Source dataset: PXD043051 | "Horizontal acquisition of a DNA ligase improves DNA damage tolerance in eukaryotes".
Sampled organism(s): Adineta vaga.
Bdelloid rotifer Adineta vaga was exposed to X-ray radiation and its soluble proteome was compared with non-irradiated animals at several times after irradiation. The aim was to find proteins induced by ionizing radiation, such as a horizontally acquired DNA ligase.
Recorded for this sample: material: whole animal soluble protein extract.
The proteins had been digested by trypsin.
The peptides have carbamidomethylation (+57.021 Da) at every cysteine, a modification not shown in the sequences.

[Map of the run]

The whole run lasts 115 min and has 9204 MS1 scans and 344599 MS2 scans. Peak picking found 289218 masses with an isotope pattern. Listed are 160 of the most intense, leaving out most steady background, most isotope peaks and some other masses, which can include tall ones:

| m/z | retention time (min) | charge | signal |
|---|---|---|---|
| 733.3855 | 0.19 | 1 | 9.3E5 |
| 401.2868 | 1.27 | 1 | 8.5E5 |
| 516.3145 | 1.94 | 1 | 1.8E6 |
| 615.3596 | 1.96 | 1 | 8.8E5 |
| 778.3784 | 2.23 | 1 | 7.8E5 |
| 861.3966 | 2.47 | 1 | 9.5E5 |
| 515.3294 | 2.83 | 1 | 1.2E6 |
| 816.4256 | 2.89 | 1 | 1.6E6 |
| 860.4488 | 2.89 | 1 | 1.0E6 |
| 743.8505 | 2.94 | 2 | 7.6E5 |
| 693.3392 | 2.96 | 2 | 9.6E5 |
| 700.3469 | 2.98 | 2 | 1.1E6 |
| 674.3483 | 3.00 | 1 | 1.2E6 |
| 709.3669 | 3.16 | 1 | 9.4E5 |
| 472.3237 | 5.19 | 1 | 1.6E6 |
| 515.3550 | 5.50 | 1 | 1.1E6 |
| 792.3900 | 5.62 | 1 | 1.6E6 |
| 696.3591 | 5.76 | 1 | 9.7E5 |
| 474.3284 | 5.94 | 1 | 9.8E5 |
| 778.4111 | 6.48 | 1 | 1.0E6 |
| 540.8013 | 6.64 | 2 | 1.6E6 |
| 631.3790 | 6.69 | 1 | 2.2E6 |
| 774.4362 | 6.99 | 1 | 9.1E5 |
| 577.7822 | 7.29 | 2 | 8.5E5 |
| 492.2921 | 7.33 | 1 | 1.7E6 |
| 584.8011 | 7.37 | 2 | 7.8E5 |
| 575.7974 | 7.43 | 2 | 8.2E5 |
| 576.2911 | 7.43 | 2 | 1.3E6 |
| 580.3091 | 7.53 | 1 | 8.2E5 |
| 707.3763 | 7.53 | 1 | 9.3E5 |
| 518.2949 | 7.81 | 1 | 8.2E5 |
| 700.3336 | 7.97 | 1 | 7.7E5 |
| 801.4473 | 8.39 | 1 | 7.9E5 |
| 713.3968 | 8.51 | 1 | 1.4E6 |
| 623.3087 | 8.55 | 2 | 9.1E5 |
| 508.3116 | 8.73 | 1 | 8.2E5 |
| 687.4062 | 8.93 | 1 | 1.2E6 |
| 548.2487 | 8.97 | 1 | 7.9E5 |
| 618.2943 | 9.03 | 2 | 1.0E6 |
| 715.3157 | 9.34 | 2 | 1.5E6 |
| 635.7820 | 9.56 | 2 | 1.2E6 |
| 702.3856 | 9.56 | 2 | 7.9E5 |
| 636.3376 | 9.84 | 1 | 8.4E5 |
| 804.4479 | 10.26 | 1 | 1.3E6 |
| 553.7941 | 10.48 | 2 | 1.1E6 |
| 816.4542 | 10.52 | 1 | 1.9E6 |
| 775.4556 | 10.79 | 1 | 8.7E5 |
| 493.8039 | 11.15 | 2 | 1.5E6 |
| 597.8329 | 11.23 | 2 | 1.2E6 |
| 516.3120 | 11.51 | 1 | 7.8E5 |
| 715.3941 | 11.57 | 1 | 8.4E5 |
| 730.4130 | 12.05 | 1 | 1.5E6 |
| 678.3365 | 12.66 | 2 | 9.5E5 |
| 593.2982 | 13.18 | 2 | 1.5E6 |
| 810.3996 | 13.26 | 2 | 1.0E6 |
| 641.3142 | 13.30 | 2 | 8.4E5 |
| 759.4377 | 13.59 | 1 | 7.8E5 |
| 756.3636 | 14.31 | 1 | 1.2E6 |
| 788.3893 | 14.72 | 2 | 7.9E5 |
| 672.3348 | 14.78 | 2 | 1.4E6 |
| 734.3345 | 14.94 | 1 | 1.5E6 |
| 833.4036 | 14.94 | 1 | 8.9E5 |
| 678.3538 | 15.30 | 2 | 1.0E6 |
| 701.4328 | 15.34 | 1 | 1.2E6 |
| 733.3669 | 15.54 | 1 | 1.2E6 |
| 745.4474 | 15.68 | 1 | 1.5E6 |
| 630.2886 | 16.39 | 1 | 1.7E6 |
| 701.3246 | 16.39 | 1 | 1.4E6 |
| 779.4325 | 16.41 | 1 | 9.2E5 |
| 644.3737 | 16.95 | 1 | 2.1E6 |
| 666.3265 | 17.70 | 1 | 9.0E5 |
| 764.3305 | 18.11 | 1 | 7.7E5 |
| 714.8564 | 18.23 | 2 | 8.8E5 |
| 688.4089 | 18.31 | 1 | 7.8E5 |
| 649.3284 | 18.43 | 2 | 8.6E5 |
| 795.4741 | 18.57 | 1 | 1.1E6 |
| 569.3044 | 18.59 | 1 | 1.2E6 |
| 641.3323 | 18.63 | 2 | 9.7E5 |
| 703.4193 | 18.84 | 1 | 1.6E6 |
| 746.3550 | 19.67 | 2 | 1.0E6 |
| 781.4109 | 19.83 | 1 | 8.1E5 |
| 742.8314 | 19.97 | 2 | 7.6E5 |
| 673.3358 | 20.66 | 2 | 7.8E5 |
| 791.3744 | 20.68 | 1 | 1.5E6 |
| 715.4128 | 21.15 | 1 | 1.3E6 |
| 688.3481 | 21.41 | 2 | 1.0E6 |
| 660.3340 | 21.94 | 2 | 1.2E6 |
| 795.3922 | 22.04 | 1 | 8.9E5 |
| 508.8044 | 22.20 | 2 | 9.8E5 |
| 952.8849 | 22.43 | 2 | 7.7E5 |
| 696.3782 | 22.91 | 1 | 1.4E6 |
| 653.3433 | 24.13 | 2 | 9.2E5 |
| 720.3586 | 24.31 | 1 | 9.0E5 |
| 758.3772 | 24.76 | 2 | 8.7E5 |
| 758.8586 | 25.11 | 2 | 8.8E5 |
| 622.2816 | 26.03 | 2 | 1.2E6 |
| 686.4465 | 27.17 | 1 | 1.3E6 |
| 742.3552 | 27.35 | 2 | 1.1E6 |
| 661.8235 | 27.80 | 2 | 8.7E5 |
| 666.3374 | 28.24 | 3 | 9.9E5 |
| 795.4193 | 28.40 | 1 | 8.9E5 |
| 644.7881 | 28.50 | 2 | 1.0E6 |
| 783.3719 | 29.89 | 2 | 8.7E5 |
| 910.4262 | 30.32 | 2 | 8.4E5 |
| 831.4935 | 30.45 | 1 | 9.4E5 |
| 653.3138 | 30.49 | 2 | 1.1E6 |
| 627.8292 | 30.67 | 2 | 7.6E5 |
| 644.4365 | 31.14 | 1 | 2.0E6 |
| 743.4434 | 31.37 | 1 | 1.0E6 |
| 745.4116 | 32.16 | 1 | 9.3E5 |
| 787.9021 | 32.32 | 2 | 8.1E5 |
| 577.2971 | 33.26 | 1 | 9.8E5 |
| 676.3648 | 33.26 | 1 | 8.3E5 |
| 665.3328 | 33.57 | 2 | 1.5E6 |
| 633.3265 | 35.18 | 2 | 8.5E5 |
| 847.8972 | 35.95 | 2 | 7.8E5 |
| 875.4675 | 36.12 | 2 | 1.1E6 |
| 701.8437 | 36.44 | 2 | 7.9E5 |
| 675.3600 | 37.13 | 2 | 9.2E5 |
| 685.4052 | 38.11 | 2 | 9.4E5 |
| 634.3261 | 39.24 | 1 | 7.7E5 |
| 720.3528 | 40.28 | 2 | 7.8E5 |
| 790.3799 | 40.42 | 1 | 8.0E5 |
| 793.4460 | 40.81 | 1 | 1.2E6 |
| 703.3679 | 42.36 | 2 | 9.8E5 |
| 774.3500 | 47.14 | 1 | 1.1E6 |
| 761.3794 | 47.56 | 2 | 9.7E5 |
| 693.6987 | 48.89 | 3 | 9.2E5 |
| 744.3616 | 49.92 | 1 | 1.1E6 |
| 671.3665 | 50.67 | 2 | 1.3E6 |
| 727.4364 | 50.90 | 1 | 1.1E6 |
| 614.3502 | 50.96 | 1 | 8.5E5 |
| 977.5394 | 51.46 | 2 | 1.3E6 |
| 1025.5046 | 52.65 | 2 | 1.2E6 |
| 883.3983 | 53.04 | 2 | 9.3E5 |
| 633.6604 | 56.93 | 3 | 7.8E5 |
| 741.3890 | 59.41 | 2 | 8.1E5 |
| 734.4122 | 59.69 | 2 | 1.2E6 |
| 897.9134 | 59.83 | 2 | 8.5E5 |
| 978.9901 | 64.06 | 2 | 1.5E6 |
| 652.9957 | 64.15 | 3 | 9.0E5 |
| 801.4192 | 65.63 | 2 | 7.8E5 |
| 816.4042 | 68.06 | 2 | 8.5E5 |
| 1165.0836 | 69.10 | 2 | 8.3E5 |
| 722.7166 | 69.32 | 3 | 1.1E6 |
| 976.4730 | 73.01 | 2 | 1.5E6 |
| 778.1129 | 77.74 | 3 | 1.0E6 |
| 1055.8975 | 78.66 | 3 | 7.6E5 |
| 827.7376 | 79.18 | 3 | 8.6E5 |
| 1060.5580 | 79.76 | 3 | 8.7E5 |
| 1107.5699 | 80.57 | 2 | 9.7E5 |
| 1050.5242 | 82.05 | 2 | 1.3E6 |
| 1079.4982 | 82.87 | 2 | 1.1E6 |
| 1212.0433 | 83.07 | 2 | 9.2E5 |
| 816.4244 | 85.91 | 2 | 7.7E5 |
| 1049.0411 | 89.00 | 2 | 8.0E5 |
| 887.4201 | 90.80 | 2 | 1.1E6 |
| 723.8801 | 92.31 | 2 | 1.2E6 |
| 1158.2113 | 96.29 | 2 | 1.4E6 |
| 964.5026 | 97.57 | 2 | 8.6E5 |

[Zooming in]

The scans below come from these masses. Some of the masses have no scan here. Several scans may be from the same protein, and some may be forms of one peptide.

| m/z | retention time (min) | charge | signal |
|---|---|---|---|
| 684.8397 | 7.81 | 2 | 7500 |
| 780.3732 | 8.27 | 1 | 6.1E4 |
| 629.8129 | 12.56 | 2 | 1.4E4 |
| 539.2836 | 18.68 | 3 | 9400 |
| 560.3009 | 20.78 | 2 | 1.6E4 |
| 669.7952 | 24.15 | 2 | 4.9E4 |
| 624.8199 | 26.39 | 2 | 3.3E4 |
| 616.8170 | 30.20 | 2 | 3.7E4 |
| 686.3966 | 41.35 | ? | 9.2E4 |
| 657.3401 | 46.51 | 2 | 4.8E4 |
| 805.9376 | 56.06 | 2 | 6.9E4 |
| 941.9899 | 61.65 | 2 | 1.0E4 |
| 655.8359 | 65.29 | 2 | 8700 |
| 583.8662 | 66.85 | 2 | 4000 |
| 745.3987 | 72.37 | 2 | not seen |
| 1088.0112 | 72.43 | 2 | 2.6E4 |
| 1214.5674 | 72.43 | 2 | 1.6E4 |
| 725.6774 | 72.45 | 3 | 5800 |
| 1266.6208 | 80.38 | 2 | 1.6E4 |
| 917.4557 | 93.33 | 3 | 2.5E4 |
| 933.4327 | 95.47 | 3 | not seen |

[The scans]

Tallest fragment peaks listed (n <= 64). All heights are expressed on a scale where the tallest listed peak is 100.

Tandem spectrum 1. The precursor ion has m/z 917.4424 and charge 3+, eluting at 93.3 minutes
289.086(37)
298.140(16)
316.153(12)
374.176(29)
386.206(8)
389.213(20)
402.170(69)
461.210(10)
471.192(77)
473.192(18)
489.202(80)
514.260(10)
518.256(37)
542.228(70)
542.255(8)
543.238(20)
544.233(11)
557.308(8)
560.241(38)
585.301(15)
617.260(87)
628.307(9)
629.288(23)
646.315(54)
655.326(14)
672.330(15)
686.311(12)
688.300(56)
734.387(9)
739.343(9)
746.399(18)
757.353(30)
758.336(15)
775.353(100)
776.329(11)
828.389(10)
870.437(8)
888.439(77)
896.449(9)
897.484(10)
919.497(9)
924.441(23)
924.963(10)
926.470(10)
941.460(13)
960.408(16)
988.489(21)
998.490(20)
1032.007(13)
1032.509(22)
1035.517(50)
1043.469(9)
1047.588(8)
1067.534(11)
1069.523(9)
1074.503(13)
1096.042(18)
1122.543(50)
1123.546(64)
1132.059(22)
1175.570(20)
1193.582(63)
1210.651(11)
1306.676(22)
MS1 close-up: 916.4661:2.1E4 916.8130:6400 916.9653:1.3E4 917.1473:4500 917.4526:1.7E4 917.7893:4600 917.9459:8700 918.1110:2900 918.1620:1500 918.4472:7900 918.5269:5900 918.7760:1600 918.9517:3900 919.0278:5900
Proposed peptides:
1) MDLSSSAGQGIGDPQLASFIEQENQK (high, 90%)
Protein: Tim10-like domain-containing protein (XAT740_LOCUS8463, A0A814A7I2, Adineta ricciae)
Peak labels: 389.213 y3; 518.256 y4; 628.307 y5-H2O; 629.288 y5-NH3; 646.315 y5; 757.353 y6-H2O; 758.336 y6-NH3; 775.353 y6; 870.437 y7-H2O; 888.439 y7; 1035.517 y8; 1122.543 y9; 1123.546 y9 M+1; 1175.570 y10-H2O; 1193.582 y10; 1306.676 y11

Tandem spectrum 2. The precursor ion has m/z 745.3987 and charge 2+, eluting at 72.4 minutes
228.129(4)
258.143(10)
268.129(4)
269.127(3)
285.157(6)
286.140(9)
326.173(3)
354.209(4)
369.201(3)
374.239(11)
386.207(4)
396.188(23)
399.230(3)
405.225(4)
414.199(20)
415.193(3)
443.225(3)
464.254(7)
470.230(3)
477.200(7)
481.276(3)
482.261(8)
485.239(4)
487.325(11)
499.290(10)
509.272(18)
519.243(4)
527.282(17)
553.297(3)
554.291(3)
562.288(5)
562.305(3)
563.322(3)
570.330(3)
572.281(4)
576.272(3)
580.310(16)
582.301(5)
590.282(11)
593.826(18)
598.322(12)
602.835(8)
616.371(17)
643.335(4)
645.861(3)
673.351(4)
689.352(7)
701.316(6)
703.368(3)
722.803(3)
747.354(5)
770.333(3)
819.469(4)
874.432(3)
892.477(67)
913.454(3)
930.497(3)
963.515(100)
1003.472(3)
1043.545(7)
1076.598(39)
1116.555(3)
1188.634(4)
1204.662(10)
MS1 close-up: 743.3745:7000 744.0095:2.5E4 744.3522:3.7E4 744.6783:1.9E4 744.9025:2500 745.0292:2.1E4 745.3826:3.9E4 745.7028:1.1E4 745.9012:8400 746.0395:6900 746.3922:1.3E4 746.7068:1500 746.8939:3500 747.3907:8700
Proposed peptides:
1) EGVQIAFEELVQK (very high, 99%)
Protein: small monomeric GTPase (XAT740_LOCUS43301, A0A815XF01, Adineta ricciae)
Peak labels: 258.143 a3; 268.129 b3-H2O; 285.157 internal GVQ; 286.140 b3; 374.239 y3; 386.207 a4; 396.188 b4-H2O; 414.199 b4; 477.200 internal AFEE; 482.261 y8 2+; 487.325 y4; 499.290 a5; 509.272 b5-H2O; 519.243 internal FEEL; 527.282 b5; 580.310 b6-H2O; 593.826 y10-H2O 2+; 598.322 b6; 602.835 y10 2+; 616.371 y5; 874.432 b8; 892.477 y7; 963.515 y8; 1003.472 b9; 1076.598 y9; 1116.555 b10; 1204.662 y10

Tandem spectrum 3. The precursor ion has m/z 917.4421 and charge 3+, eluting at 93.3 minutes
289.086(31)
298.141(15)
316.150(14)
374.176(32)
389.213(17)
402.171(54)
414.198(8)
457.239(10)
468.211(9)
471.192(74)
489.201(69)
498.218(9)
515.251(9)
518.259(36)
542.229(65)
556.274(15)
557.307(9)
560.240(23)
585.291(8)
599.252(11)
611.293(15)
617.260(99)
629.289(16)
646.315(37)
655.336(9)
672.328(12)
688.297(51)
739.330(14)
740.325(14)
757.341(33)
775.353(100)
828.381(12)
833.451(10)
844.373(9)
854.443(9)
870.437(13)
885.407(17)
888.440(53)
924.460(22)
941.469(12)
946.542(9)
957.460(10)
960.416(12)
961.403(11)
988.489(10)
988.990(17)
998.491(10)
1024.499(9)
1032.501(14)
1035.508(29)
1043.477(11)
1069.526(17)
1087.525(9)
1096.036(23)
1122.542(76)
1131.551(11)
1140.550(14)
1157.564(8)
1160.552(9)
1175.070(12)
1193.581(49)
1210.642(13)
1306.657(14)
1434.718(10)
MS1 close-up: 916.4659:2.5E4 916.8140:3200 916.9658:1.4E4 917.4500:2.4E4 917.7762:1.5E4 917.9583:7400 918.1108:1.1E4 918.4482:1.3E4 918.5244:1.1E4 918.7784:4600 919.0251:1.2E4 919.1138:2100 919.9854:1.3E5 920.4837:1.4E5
Same precursor as scan 1 and at about the same time. Shared peaks include scan 1's y4, y5, y6, y7, y8, y9, y10 and y11.
Proposed peptides:
1) MDLSSSAGQGIGDPQLASFIEQENQK (high, 90%)
Protein: Tim10-like domain-containing protein (XAT740_LOCUS8463, A0A814A7I2, Adineta ricciae)
Peak labels: 298.141 internal DLS-H2O; 316.150 internal DLS; 389.213 y3; 518.259 y4; 629.289 y5-NH3; 646.315 y5; 757.341 y6-H2O; 775.353 y6; 870.437 y7-H2O; 888.440 y7; 1035.508 y8; 1122.542 y9; 1193.581 y10; 1306.657 y11; 1434.718 y12

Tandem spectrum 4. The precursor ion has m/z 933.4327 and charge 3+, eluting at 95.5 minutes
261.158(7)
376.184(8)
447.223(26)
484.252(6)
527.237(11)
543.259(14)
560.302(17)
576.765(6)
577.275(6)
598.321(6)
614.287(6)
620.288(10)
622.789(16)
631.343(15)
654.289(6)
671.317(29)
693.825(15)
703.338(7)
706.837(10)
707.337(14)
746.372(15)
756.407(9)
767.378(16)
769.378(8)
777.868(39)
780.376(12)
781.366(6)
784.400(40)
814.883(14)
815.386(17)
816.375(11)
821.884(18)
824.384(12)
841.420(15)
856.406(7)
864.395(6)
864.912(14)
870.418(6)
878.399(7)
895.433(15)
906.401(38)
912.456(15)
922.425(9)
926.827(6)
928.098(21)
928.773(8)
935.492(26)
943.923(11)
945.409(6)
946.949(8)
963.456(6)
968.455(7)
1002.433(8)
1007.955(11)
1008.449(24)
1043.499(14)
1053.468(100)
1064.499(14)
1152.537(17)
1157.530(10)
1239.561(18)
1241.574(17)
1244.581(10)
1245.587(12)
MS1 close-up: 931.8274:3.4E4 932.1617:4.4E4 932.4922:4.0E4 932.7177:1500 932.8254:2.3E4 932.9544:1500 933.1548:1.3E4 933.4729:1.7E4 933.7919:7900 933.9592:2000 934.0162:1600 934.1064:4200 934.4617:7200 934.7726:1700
Proposed peptides:
1) LEWNQIGAMNSPAFSVFCDALADNK (very high, 99%)
Protein: a variant or close relative of Uncharacterized protein (EDS130_LOCUS23149, A0A814TGP8, Adineta ricciae)
Peak labels: 261.158 y2; 376.184 y3; 447.223 y4; 527.237 y9 2+; 543.259 b4; 560.302 y5; 576.765 y10 2+; 620.288 y11 2+; 631.343 y6; 654.289 b5-NH3; 671.317 b5; 693.825 y12 2+; 746.372 y7; 756.407 a6; 767.378 b6-NH3; 777.868 y14 2+; 784.400 b6; 824.384 b7-NH3; 841.420 b7; 878.399 y16 2+; 895.433 b8-NH3; 906.401 y8; 912.456 b8; 943.923 y17 2+; 1007.955 y19 2+; 1008.449 y19 2+ M+1; 1043.499 b9; 1053.468 y9; 1064.499 y20 2+; 1152.537 y10; 1157.530 b10; 1239.561 y11; 1244.581 b11; 1245.587 b11 M+1

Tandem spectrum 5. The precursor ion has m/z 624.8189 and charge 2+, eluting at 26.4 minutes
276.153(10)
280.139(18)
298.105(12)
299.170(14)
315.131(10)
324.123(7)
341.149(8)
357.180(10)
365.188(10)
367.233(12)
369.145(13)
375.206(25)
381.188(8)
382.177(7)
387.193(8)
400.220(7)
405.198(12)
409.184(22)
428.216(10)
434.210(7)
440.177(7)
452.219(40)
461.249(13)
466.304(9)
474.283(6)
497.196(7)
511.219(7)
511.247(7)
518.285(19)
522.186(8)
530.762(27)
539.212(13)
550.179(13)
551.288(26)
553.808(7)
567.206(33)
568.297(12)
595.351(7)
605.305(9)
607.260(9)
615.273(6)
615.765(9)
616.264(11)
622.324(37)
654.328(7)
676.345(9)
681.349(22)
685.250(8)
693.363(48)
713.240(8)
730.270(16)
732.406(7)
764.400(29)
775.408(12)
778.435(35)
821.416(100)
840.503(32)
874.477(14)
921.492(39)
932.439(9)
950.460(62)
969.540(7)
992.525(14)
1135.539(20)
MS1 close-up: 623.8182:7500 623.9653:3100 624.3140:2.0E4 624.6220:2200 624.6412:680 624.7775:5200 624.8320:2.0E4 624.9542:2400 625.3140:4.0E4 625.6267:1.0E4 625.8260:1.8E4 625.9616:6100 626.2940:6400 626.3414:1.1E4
Proposed peptides:
1) LGQEGAAAVASM(ox)K (very high, 99%)
Protein: Tim10-like domain-containing protein (XAT740_LOCUS8463, A0A814A7I2, Adineta ricciae)
Peak labels: 299.170 b3; 315.131 internal GQE; 400.220 a4; 428.216 b4; 434.210 y4-H2O; 452.219 y4; 530.762 y11-H2O 2+; 551.288 y5; 605.305 y6-NH3; 622.324 y6; 693.363 y7; 764.400 y8; 821.416 y9; 950.460 y10; 1135.539 y12

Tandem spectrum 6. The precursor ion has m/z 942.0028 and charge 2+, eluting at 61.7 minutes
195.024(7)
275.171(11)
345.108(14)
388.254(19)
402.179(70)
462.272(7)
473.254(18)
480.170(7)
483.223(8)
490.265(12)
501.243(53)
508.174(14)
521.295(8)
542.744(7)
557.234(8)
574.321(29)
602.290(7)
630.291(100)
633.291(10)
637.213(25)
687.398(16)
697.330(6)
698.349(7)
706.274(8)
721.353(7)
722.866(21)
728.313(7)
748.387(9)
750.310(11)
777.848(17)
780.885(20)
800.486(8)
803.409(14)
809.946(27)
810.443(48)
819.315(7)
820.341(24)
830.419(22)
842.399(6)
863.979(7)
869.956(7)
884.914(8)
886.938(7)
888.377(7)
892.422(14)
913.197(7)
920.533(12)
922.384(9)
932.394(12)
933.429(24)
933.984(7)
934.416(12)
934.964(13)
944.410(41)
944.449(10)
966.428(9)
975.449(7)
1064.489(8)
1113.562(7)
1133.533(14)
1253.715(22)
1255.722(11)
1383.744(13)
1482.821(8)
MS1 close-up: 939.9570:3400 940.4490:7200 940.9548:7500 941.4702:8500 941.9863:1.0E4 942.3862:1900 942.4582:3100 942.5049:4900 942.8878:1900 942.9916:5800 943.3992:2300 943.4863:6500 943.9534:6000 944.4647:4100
Proposed peptides:
1) TYHVEPNELLLGEIQK (very high, 99%)
Protein: a variant or close relative of Uncharacterized protein (EDS130_LOCUS23149, A0A814TGP8, Adineta ricciae)
Peak labels: 275.171 y2; 388.254 y3; 402.179 b3; 473.254 a4; 501.243 b4; 574.321 y5; 630.291 b5; 687.398 y6; 748.387 b13 2+; 800.486 y7; 809.946 y14 2+; 810.443 y14 2+ M+1; 1253.715 y11

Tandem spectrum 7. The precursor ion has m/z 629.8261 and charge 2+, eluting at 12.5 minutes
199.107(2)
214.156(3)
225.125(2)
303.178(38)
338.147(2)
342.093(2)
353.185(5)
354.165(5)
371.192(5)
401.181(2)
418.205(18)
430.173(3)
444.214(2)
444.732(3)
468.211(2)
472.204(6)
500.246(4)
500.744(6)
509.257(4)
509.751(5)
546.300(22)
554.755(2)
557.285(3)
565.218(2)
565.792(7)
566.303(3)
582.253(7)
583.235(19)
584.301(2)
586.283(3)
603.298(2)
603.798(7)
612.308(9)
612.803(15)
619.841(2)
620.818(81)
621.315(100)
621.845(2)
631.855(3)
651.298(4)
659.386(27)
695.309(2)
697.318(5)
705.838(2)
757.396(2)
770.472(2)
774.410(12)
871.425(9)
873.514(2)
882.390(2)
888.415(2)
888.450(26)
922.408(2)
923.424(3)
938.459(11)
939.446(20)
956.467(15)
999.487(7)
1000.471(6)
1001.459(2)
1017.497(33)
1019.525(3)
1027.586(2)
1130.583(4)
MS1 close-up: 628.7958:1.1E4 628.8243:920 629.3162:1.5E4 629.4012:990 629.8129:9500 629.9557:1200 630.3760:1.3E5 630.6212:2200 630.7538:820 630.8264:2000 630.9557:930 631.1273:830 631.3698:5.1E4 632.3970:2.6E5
Proposed peptides:
1) QLENDLKDQR (very high, 99%)
Protein: Uncharacterized protein (EDS130_LOCUS23149, A0A814TGP8, Adineta ricciae)
Peak labels: 214.156 a2; 225.125 b2-NH3; 303.178 y2; 353.185 b3-H2O; 354.165 b3-NH3; 371.192 b3; 401.181 y3-NH3; 418.205 y3; 444.732 y7 2+; 468.211 b4-NH3; 472.204 internal LEND; 500.246 y8-H2O 2+; 500.744 y8-NH3 2+; 509.257 y8 2+; 546.300 y4; 557.285 y9-NH3 2+; 565.792 y9 2+; 582.253 b5-H2O; 583.235 b5-NH3; 620.818 prec-H2O 2+; 621.315 prec-NH3 2+; 659.386 y5; 774.410 y6; 871.425 y7-NH3; 888.450 y7; 938.459 b8-H2O; 939.446 b8-NH3; 956.467 b8; 999.487 y8-H2O; 1000.471 y8-NH3; 1017.497 y8; 1130.583 y9

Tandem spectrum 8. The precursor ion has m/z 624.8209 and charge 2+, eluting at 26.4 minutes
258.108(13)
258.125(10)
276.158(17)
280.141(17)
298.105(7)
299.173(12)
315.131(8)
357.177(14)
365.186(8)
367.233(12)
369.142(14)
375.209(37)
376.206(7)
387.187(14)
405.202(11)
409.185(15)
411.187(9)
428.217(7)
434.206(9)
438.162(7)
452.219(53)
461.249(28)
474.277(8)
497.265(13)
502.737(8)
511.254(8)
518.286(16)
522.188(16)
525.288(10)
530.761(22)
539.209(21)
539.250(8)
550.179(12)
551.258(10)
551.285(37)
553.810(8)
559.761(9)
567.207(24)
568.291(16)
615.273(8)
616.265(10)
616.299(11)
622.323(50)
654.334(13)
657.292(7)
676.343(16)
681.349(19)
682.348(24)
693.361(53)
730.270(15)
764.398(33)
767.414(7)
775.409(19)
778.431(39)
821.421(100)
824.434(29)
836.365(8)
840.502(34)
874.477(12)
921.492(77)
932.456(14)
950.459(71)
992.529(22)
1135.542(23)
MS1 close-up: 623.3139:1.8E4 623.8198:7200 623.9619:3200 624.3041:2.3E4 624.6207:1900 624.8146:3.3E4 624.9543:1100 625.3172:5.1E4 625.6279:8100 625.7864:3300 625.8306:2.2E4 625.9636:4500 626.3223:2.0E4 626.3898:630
The same precursor as scan 5 and at about the same time. The peaks in common include scan 5's y4, y5, y6, y7, y8, y9, y10 and y12.
Proposed peptides:
1) LGQEGAAAVASM(ox)K (very high, 99%)
Protein: Tim10-like domain-containing protein (XAT740_LOCUS8463, A0A814A7I2, Adineta ricciae)
Peak labels: 258.108 internal QE; 299.173 b3; 315.131 internal GQE; 411.187 b4-NH3; 428.217 b4; 434.206 y4-H2O; 452.219 y4; 530.761 y11-H2O 2+; 539.250 b6-NH3; 551.285 y5; 559.761 y12-NH3 2+; 616.299 prec-NH3 2+; 622.323 y6; 693.361 y7; 764.398 y8; 821.421 y9; 932.456 y10-H2O; 950.459 y10; 1135.542 y12
Looks chimeric with: AWAPGIEHNVR (2+), giving 258.125 b2; 525.288 y4; 654.334 y5; 767.414 y6; 824.434 y7; 921.492 y8; 992.529 y9

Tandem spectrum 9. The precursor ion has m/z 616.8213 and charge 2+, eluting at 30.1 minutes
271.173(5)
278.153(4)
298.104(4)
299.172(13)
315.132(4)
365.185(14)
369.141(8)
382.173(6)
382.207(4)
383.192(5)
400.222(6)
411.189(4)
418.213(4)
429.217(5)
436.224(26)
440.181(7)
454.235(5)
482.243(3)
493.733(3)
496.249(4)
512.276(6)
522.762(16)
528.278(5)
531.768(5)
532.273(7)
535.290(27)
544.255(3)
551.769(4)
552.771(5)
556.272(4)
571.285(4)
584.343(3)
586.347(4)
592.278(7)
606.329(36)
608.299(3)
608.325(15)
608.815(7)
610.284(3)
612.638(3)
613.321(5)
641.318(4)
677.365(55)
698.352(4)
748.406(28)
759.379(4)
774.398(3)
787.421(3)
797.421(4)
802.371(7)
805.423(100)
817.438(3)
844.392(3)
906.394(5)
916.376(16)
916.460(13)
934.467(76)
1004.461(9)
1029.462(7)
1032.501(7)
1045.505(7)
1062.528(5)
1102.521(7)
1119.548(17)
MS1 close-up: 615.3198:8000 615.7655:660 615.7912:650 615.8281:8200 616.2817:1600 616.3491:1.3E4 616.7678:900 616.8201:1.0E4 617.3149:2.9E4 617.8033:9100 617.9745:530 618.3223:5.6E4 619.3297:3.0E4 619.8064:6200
Compared with scan 5, the neutral mass is about 16.00 Da lighter. Shared peaks include that scan's b3. Moved by the same mass: scan 5's y4 to 436.224, y5 to 535.290, y6 to 606.329, y7 to 677.365, y8 to 748.406.
Proposed peptides:
1) LGQEGAAAVASMK (very high, 99%)
Protein: Tim10-like domain-containing protein (XAT740_LOCUS8463, A0A814A7I2, Adineta ricciae)
Peak labels: 271.173 a3; 278.153 y2; 299.172 b3; 315.132 internal GQE; 365.185 y3; 411.189 b4-NH3; 418.213 y4-H2O; 436.224 y4; 522.762 y11-H2O 2+; 528.278 a6; 531.768 y11 2+; 532.273 y11 2+ M+1; 535.290 y5; 551.769 y12-NH3 2+; 556.272 b6; 606.329 y6; 608.299 prec-NH3 2+; 610.284 b7-NH3; 677.365 y7; 698.352 b8; 748.406 y8; 787.421 y9-H2O; 797.421 b9; 805.423 y9; 916.460 y10-H2O; 934.467 y10; 1045.505 y11-NH3; 1062.528 y11; 1102.521 y12-NH3; 1119.548 y12

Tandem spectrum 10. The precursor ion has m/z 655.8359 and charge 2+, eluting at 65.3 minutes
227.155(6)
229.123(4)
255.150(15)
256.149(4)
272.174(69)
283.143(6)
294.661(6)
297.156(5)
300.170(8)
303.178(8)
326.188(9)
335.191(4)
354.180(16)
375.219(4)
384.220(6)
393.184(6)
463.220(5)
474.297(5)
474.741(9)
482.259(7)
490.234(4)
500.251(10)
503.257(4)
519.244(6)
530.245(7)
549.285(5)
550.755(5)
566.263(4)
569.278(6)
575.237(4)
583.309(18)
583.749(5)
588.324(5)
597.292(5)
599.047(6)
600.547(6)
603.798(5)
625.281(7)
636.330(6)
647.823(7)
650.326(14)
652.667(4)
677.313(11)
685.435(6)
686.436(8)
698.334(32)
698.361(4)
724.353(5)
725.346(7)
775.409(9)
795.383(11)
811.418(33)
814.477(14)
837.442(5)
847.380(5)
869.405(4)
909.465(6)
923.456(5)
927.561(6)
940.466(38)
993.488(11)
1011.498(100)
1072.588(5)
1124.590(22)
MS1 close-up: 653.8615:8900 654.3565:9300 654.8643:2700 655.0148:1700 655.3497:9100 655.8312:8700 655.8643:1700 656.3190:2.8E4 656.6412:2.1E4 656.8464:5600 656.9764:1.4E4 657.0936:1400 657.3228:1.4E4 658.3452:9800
Proposed peptides:
1) WIAELDTFSTK (very high, 99%)
Protein: small monomeric GTPase (XAT740_LOCUS43301, A0A815XF01, Adineta ricciae)
Peak labels: 272.174 a2; 300.170 b2; 335.191 y3; 482.259 y4; 500.251 b4; 583.309 y5; 698.334 y6; 811.418 y7; 940.466 y8; 993.488 y9-H2O; 1011.498 y9; 1124.590 y10

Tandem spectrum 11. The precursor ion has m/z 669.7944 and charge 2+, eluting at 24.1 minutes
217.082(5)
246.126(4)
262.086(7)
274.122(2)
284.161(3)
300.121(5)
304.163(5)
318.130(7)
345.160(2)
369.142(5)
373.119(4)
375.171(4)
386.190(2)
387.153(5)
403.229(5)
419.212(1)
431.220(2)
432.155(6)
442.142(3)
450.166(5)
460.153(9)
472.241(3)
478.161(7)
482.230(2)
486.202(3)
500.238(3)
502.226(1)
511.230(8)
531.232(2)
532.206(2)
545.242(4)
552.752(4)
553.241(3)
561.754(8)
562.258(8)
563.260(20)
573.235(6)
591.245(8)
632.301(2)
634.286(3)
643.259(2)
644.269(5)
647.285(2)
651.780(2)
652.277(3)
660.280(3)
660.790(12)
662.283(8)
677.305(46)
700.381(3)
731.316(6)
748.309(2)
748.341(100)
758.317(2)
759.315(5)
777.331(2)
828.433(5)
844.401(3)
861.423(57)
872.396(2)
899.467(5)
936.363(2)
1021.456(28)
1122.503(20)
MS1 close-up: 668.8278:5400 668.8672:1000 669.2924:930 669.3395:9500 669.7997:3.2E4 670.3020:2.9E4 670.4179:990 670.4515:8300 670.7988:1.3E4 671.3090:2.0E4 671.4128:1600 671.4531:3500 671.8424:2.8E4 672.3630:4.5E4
Proposed peptides:
1) SETCLANCVER (very high, 99%)
Protein: Tim10-like domain-containing protein (XAT740_LOCUS8463, A0A814A7I2, Adineta ricciae)
Peak labels: 217.082 b2; 246.126 internal CL-CO; 262.086 internal TC; 274.122 internal CL; 300.121 b3-H2O; 304.163 y2; 318.130 b3; 345.160 internal CLA; 375.171 internal TCL; 403.229 y3; 431.220 y7 2+; 450.166 a4; 460.153 b4-H2O; 478.161 b4; 502.226 y8-H2O 2+; 511.230 y8 2+; 552.752 y9-H2O 2+; 553.241 y9-NH3 2+; 561.754 y9 2+; 562.258 y9 2+ M+1; 563.260 y4; 573.235 b5-H2O; 591.245 b5; 634.286 a6; 644.269 b6-H2O; 660.280 y5-NH3; 660.790 prec-H2O 2+; 662.283 b6; 677.305 y5; 731.316 y6-NH3; 748.341 y6; 758.317 b7-H2O; 844.401 y7-NH3; 861.423 y7; 936.363 b8; 1021.456 y8; 1122.503 y9

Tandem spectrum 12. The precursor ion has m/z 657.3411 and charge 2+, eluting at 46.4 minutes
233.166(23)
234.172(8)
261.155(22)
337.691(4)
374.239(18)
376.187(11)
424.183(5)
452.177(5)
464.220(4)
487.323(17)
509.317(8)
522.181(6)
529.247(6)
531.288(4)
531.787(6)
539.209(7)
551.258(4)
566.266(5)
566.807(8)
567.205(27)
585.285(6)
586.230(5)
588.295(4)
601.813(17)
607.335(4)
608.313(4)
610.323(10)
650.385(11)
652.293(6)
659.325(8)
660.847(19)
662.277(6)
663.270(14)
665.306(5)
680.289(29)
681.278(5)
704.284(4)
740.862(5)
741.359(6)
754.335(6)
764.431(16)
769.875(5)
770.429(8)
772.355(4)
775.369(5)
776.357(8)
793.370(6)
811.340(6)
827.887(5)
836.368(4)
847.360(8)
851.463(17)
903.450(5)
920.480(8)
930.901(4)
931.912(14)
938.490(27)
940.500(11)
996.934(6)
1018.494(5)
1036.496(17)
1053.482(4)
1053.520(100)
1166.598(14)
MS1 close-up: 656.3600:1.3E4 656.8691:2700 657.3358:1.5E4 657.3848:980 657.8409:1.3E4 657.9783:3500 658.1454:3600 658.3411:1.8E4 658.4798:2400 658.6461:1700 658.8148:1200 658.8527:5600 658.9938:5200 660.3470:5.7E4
Proposed peptides:
1) FIDSSNYIINK (very high, 99%)
Protein: Tim10-like domain-containing protein (XAT740_LOCUS8463, A0A814A7I2, Adineta ricciae)
Peak labels: 233.166 a2; 261.155 b2; 374.239 y3; 376.187 b3; 452.177 internal SSNY; 487.323 y4; 650.385 y5; 764.431 y6; 851.463 y7; 920.480 y8-H2O; 938.490 y8; 1036.496 b9-NH3; 1053.520 b9; 1166.598 y10

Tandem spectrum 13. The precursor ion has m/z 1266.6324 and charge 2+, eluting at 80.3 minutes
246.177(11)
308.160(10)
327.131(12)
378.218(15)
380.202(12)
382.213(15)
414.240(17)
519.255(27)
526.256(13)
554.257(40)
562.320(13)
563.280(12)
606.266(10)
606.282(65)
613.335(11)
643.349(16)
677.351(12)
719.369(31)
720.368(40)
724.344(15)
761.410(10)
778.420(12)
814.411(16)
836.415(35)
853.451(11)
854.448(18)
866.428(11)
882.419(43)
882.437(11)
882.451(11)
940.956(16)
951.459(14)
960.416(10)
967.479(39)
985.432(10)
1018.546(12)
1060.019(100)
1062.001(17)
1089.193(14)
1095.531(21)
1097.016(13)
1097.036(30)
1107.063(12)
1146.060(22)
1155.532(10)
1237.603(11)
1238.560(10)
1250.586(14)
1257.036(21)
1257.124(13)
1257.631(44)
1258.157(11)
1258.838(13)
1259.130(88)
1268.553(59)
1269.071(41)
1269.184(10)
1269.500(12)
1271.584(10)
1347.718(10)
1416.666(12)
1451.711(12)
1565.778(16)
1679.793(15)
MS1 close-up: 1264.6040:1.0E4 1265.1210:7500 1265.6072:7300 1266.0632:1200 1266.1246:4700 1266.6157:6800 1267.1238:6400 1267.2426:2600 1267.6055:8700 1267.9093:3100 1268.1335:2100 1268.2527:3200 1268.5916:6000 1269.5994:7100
Proposed peptides:
1) QLTAPNDLNPGDTLSLYISSEQR (high, 90%)
Protein: B box-type domain-containing protein (B3G485, Adineta vaga)
Peak labels: 327.131 internal PND; 414.240 b4; 519.255 y4; 554.257 internal PNDLN; 606.282 y5; 719.369 y6; 836.415 b8-NH3; 853.451 b8; 882.437 y7; 967.479 b9; 1060.019 y19 2+; 1095.531 y20 2+; 1146.060 y21 2+; 1257.631 prec-H2O 2+; 1451.711 y13-NH3; 1565.778 y14; 1679.793 y15

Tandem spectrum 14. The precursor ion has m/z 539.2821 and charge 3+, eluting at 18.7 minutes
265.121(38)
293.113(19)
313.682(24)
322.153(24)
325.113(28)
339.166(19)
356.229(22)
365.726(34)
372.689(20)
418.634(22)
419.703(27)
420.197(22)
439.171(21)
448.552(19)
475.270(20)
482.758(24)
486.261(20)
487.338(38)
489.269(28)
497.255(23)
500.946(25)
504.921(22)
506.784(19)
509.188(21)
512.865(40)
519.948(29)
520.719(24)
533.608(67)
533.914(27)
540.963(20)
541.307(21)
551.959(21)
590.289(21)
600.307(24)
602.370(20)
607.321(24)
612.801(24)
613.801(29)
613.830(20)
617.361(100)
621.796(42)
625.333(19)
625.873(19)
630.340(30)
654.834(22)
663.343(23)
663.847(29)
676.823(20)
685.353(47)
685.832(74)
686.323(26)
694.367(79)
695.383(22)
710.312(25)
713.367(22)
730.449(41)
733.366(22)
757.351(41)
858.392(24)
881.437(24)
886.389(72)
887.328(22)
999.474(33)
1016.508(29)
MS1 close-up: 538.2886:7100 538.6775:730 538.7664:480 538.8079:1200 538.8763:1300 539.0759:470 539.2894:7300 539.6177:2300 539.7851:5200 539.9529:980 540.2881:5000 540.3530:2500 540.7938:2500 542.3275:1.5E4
Proposed peptides:
1) DIERNEELKDQVK (very high, 99%)
Protein: Uncharacterized protein (EDS130_LOCUS23149, A0A814TGP8, Adineta ricciae)
Peak labels: 356.229 y3-H2O; 365.726 y6 2+; 486.261 y8-NH3 2+; 489.269 y4; 533.608 prec-NH3 3+; 612.801 b10-H2O 2+; 617.361 y5; 621.796 b10 2+; 676.823 b11-H2O 2+; 685.353 y11-H2O 2+; 685.832 b11 2+; 694.367 y11 2+; 730.449 y6; 757.351 b6; 858.392 a7; 886.389 b7; 999.474 b8

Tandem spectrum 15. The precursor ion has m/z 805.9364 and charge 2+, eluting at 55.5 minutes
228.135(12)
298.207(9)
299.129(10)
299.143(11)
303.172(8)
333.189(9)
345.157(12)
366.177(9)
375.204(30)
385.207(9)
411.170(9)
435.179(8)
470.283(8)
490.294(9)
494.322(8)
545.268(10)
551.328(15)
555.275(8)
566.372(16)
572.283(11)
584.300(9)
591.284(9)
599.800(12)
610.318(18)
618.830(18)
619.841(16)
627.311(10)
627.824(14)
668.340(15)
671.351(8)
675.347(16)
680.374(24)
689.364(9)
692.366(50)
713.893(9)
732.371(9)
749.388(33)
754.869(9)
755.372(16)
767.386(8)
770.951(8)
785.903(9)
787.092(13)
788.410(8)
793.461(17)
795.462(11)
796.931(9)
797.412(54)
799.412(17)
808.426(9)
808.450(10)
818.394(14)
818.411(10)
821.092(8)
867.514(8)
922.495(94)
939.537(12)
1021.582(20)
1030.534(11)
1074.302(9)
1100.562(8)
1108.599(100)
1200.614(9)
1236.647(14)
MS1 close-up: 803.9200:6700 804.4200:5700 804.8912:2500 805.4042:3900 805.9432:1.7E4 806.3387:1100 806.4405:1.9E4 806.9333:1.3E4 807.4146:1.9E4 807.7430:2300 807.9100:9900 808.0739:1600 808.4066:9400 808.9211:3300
Proposed peptides:
1) INFQSVEIETFKR (very high, 99%)
Protein: a variant or close relative of Uncharacterized protein (EDS130_LOCUS23149, A0A814TGP8, Adineta ricciae)
Peak labels: 228.135 b2; 375.204 b3; 551.328 y4; 572.283 b5-H2O; 610.318 y10-NH3 2+; 618.830 y10 2+; 671.351 b6-H2O; 680.374 y5; 689.364 b6; 692.366 y11 2+; 749.388 y12 2+; 793.461 y6; 796.931 prec-H2O 2+; 797.412 prec-NH3 2+; 818.411 b7; 922.495 y7; 1021.582 y8; 1108.599 y9; 1236.647 y10

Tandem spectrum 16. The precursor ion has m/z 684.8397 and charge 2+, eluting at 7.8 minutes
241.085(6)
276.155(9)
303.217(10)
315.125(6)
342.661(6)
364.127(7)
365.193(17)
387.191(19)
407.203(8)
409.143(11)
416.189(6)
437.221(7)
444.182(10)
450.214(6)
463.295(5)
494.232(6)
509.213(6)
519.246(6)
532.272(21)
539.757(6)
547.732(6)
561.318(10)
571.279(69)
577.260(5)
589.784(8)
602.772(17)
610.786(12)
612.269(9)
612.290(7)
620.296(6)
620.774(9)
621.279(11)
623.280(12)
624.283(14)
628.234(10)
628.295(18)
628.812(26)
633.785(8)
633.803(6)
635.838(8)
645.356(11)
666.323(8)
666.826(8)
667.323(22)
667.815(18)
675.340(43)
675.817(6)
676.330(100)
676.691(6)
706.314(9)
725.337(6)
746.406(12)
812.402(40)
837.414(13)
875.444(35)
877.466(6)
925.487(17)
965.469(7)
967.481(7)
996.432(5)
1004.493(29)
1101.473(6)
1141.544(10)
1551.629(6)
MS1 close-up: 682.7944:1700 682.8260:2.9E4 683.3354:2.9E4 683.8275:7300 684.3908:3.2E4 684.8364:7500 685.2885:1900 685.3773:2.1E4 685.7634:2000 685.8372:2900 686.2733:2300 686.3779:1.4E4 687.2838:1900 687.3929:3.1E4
Proposed peptides: no confident match

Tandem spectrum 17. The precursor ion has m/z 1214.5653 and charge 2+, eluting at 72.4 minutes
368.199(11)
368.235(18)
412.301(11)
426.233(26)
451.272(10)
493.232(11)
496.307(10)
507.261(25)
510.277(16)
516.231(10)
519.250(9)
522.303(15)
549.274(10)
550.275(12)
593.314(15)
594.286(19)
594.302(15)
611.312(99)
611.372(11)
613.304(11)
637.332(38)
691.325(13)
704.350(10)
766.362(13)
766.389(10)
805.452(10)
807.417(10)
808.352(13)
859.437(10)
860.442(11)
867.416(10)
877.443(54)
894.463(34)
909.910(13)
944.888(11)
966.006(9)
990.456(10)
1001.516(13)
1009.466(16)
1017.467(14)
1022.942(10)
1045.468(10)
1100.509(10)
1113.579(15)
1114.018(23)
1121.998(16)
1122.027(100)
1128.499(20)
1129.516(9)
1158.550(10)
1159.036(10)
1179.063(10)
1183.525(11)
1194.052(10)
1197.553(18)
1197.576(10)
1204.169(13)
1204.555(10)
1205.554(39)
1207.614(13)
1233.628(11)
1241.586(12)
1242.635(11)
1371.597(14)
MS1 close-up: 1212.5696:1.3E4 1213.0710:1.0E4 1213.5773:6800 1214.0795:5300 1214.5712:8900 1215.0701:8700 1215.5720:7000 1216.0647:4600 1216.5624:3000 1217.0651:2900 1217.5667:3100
Proposed peptides:
1) NAPLNTPSVYGWCTTEDAIYR (very high, 99%)
Protein: B box-type domain-containing protein (B3G485, Adineta vaga)
Peak labels: 426.233 internal PLNT; 451.272 y3; 493.232 b5-NH3; 510.277 b5; 522.303 y4; 593.314 b6-H2O; 594.286 b6-NH3; 611.312 b6; 637.332 y5; 766.362 y6; 808.352 y13-H2O 2+; 867.416 y7; 877.443 b9-NH3; 894.463 b9; 1122.027 y19 2+; 1128.499 y9; 1205.554 prec-H2O 2+; 1371.597 y11

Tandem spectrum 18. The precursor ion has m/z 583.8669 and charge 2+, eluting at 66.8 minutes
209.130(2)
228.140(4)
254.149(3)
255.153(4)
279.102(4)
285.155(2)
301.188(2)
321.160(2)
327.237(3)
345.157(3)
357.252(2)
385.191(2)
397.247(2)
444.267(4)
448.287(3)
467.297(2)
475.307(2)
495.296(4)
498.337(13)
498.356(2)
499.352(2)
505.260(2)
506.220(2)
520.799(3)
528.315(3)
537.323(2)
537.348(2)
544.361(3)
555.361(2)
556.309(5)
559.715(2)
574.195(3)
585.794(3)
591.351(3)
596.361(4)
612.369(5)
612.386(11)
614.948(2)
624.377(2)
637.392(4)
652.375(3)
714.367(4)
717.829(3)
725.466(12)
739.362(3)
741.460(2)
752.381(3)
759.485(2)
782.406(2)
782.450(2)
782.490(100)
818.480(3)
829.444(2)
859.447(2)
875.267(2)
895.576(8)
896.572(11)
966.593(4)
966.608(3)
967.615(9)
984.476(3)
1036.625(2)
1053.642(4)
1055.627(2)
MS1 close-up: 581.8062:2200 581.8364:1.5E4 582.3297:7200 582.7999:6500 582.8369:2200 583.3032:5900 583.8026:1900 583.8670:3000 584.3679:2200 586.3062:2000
Proposed peptides:
1) LQSLLNLPLR (high, 90%)
Protein: Uncharacterized protein (BJG266_LOCUS10998, A0A815KS72, Adineta steineri)
Peak labels: 301.188 a3; 498.337 y4; 537.348 b5-H2O; 555.361 b5; 612.386 y5; 652.375 b6-NH3; 725.466 y6; 782.490 b7; 1036.625 y9-NH3; 1053.642 y9

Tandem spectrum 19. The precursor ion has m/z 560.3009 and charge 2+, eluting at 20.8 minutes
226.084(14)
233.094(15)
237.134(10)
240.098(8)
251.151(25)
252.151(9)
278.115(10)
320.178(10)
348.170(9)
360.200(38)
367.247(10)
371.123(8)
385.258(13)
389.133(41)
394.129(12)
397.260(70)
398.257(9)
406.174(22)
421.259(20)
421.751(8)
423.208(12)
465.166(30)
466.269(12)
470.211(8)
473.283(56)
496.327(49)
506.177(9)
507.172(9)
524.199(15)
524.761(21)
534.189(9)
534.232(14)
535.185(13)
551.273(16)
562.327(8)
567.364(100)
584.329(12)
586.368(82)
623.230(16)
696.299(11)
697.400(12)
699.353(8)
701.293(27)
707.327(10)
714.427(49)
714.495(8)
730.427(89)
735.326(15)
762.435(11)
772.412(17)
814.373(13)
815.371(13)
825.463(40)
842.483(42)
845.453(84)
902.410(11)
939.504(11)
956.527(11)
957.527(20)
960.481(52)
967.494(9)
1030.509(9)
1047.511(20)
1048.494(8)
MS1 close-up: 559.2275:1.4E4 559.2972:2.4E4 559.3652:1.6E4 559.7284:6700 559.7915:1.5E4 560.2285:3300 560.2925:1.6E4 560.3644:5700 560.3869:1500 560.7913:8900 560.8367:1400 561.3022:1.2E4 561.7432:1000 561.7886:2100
Proposed peptides:
1) YNQQLIANR (very high, 99%)
Protein: Uncharacterized protein (EDS130_LOCUS23149, A0A814TGP8, Adineta ricciae)
Peak labels: 278.115 b2; 360.200 y3; 406.174 b3; 421.751 y7 2+; 473.283 y4; 534.232 b4; 586.368 y5; 697.400 y6-NH3; 714.427 y6; 825.463 y7-NH3; 842.483 y7; 939.504 y8-NH3; 956.527 y8

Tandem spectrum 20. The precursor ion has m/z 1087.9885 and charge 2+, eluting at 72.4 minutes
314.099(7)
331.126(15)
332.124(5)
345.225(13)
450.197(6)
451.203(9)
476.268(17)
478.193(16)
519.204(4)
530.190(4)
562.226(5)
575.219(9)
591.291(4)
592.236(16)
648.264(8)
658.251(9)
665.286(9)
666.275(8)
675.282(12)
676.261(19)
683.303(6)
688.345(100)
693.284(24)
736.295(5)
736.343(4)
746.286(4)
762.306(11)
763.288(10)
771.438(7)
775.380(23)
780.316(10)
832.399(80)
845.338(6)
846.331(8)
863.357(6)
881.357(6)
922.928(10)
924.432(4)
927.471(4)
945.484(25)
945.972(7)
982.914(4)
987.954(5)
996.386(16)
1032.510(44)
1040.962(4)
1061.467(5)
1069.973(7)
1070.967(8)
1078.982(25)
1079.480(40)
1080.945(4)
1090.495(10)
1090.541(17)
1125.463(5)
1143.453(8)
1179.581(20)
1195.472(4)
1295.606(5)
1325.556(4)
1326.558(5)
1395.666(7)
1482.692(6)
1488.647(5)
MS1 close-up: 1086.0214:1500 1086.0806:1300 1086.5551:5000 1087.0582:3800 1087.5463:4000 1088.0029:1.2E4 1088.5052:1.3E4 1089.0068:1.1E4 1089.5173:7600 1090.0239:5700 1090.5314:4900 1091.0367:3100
Proposed peptides:
1) SNEFNTSTDFSLGSPDMGLR (very high, 99%)
Protein: a variant or close relative of Tim10-like domain-containing protein (XAT740_LOCUS8463, A0A814A7I2, Adineta ricciae)
Peak labels: 314.099 b3-NH3; 331.126 b3; 345.225 y3; 450.197 a4; 476.268 y4; 478.193 b4; 591.291 y5; 592.236 b5; 665.286 a6; 676.261 b6-NH3; 688.345 y6; 693.284 b6; 762.306 b7-H2O; 763.288 b7-NH3; 775.380 y7; 780.316 b7; 832.399 y8; 863.357 b8-H2O; 881.357 b8; 922.928 y17 2+; 927.471 y9-H2O; 945.484 y9; 996.386 b9; 1032.510 y10; 1078.982 prec-H2O 2+; 1079.480 prec-NH3 2+; 1143.453 b10; 1179.581 y11; 1325.556 b12-H2O; 1326.558 b12-NH3; 1395.666 y13; 1482.692 y14

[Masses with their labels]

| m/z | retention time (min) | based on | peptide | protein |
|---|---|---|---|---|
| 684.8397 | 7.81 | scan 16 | unknown | - |
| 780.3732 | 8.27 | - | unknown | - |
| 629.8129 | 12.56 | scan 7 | QLENDLKDQR | Uncharacterized protein (A0A814TGP8) |
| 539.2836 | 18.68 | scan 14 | DIERNEELKDQVK | Uncharacterized protein (A0A814TGP8) |
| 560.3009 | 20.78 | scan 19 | YNQQLIANR | Uncharacterized protein (A0A814TGP8) |
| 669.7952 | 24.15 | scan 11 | SETCLANCVER | Tim10-like domain-containing protein (A0A814A7I2) |
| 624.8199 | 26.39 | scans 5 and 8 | LGQEGAAAVASM(ox)K | Tim10-like domain-containing protein (A0A814A7I2) |
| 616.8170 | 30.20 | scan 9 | LGQEGAAAVASMK | Tim10-like domain-containing protein (A0A814A7I2) |
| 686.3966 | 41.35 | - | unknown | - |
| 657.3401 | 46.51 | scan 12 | FIDSSNYIINK | Tim10-like domain-containing protein (A0A814A7I2) |
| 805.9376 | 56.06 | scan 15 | INFQSVEIETFKR | a variant or close relative of Uncharacterized protein (A0A814TGP8) |
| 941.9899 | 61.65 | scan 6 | TYHVEPNELLLGEIQK | a variant or close relative of Uncharacterized protein (A0A814TGP8) |
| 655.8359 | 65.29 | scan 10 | WIAELDTFSTK | small monomeric GTPase (A0A815XF01) |
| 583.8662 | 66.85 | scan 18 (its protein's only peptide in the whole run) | LQSLLNLPLR | Uncharacterized protein (A0A815KS72) (rests on one peptide) |
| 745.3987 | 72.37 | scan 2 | EGVQIAFEELVQK | small monomeric GTPase (A0A815XF01) |
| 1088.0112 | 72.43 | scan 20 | SNEFNTSTDFSLGSPDMGLR | a variant or close relative of Tim10-like domain-containing protein (A0A814A7I2) |
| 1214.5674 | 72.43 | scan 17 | NAPLNTPSVYGWCTTEDAIYR | B box-type domain-containing protein (B3G485) |
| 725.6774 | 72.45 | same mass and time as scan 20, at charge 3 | SNEFNTSTDFSLGSPDMGLR | a variant or close relative of Tim10-like domain-containing protein (A0A814A7I2) |
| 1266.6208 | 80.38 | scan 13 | QLTAPNDLNPGDTLSLYISSEQR | B box-type domain-containing protein (B3G485) |
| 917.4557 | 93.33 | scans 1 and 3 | MDLSSSAGQGIGDPQLASFIEQENQK | Tim10-like domain-containing protein (A0A814A7I2) |
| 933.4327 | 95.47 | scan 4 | LEWNQIGAMNSPAFSVFCDALADNK | a variant or close relative of Uncharacterized protein (A0A814TGP8) |

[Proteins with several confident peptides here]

- Scans 1, 3, 5, 8, 9, 11, 12 and 20: 5 peptides of Tim10-like domain-containing protein (XAT740_LOCUS8463, A0A814A7I2, Adineta ricciae) or of its close relatives.
- Scans 2 and 10: 2 peptides of small monomeric GTPase (XAT740_LOCUS43301, A0A815XF01, Adineta ricciae). These scans cover residues 105-115 and 160-172 of its 208 residues.
- Scans 4, 6, 7, 14, 15 and 19: 6 peptides of Uncharacterized protein (EDS130_LOCUS23149, A0A814TGP8, Adineta ricciae) or of its close relatives.
- Scans 13 and 17: 2 peptides of B box-type domain-containing protein (B3G485, Adineta vaga). These scans cover residues 287-307 and 312-334 of its 372 residues.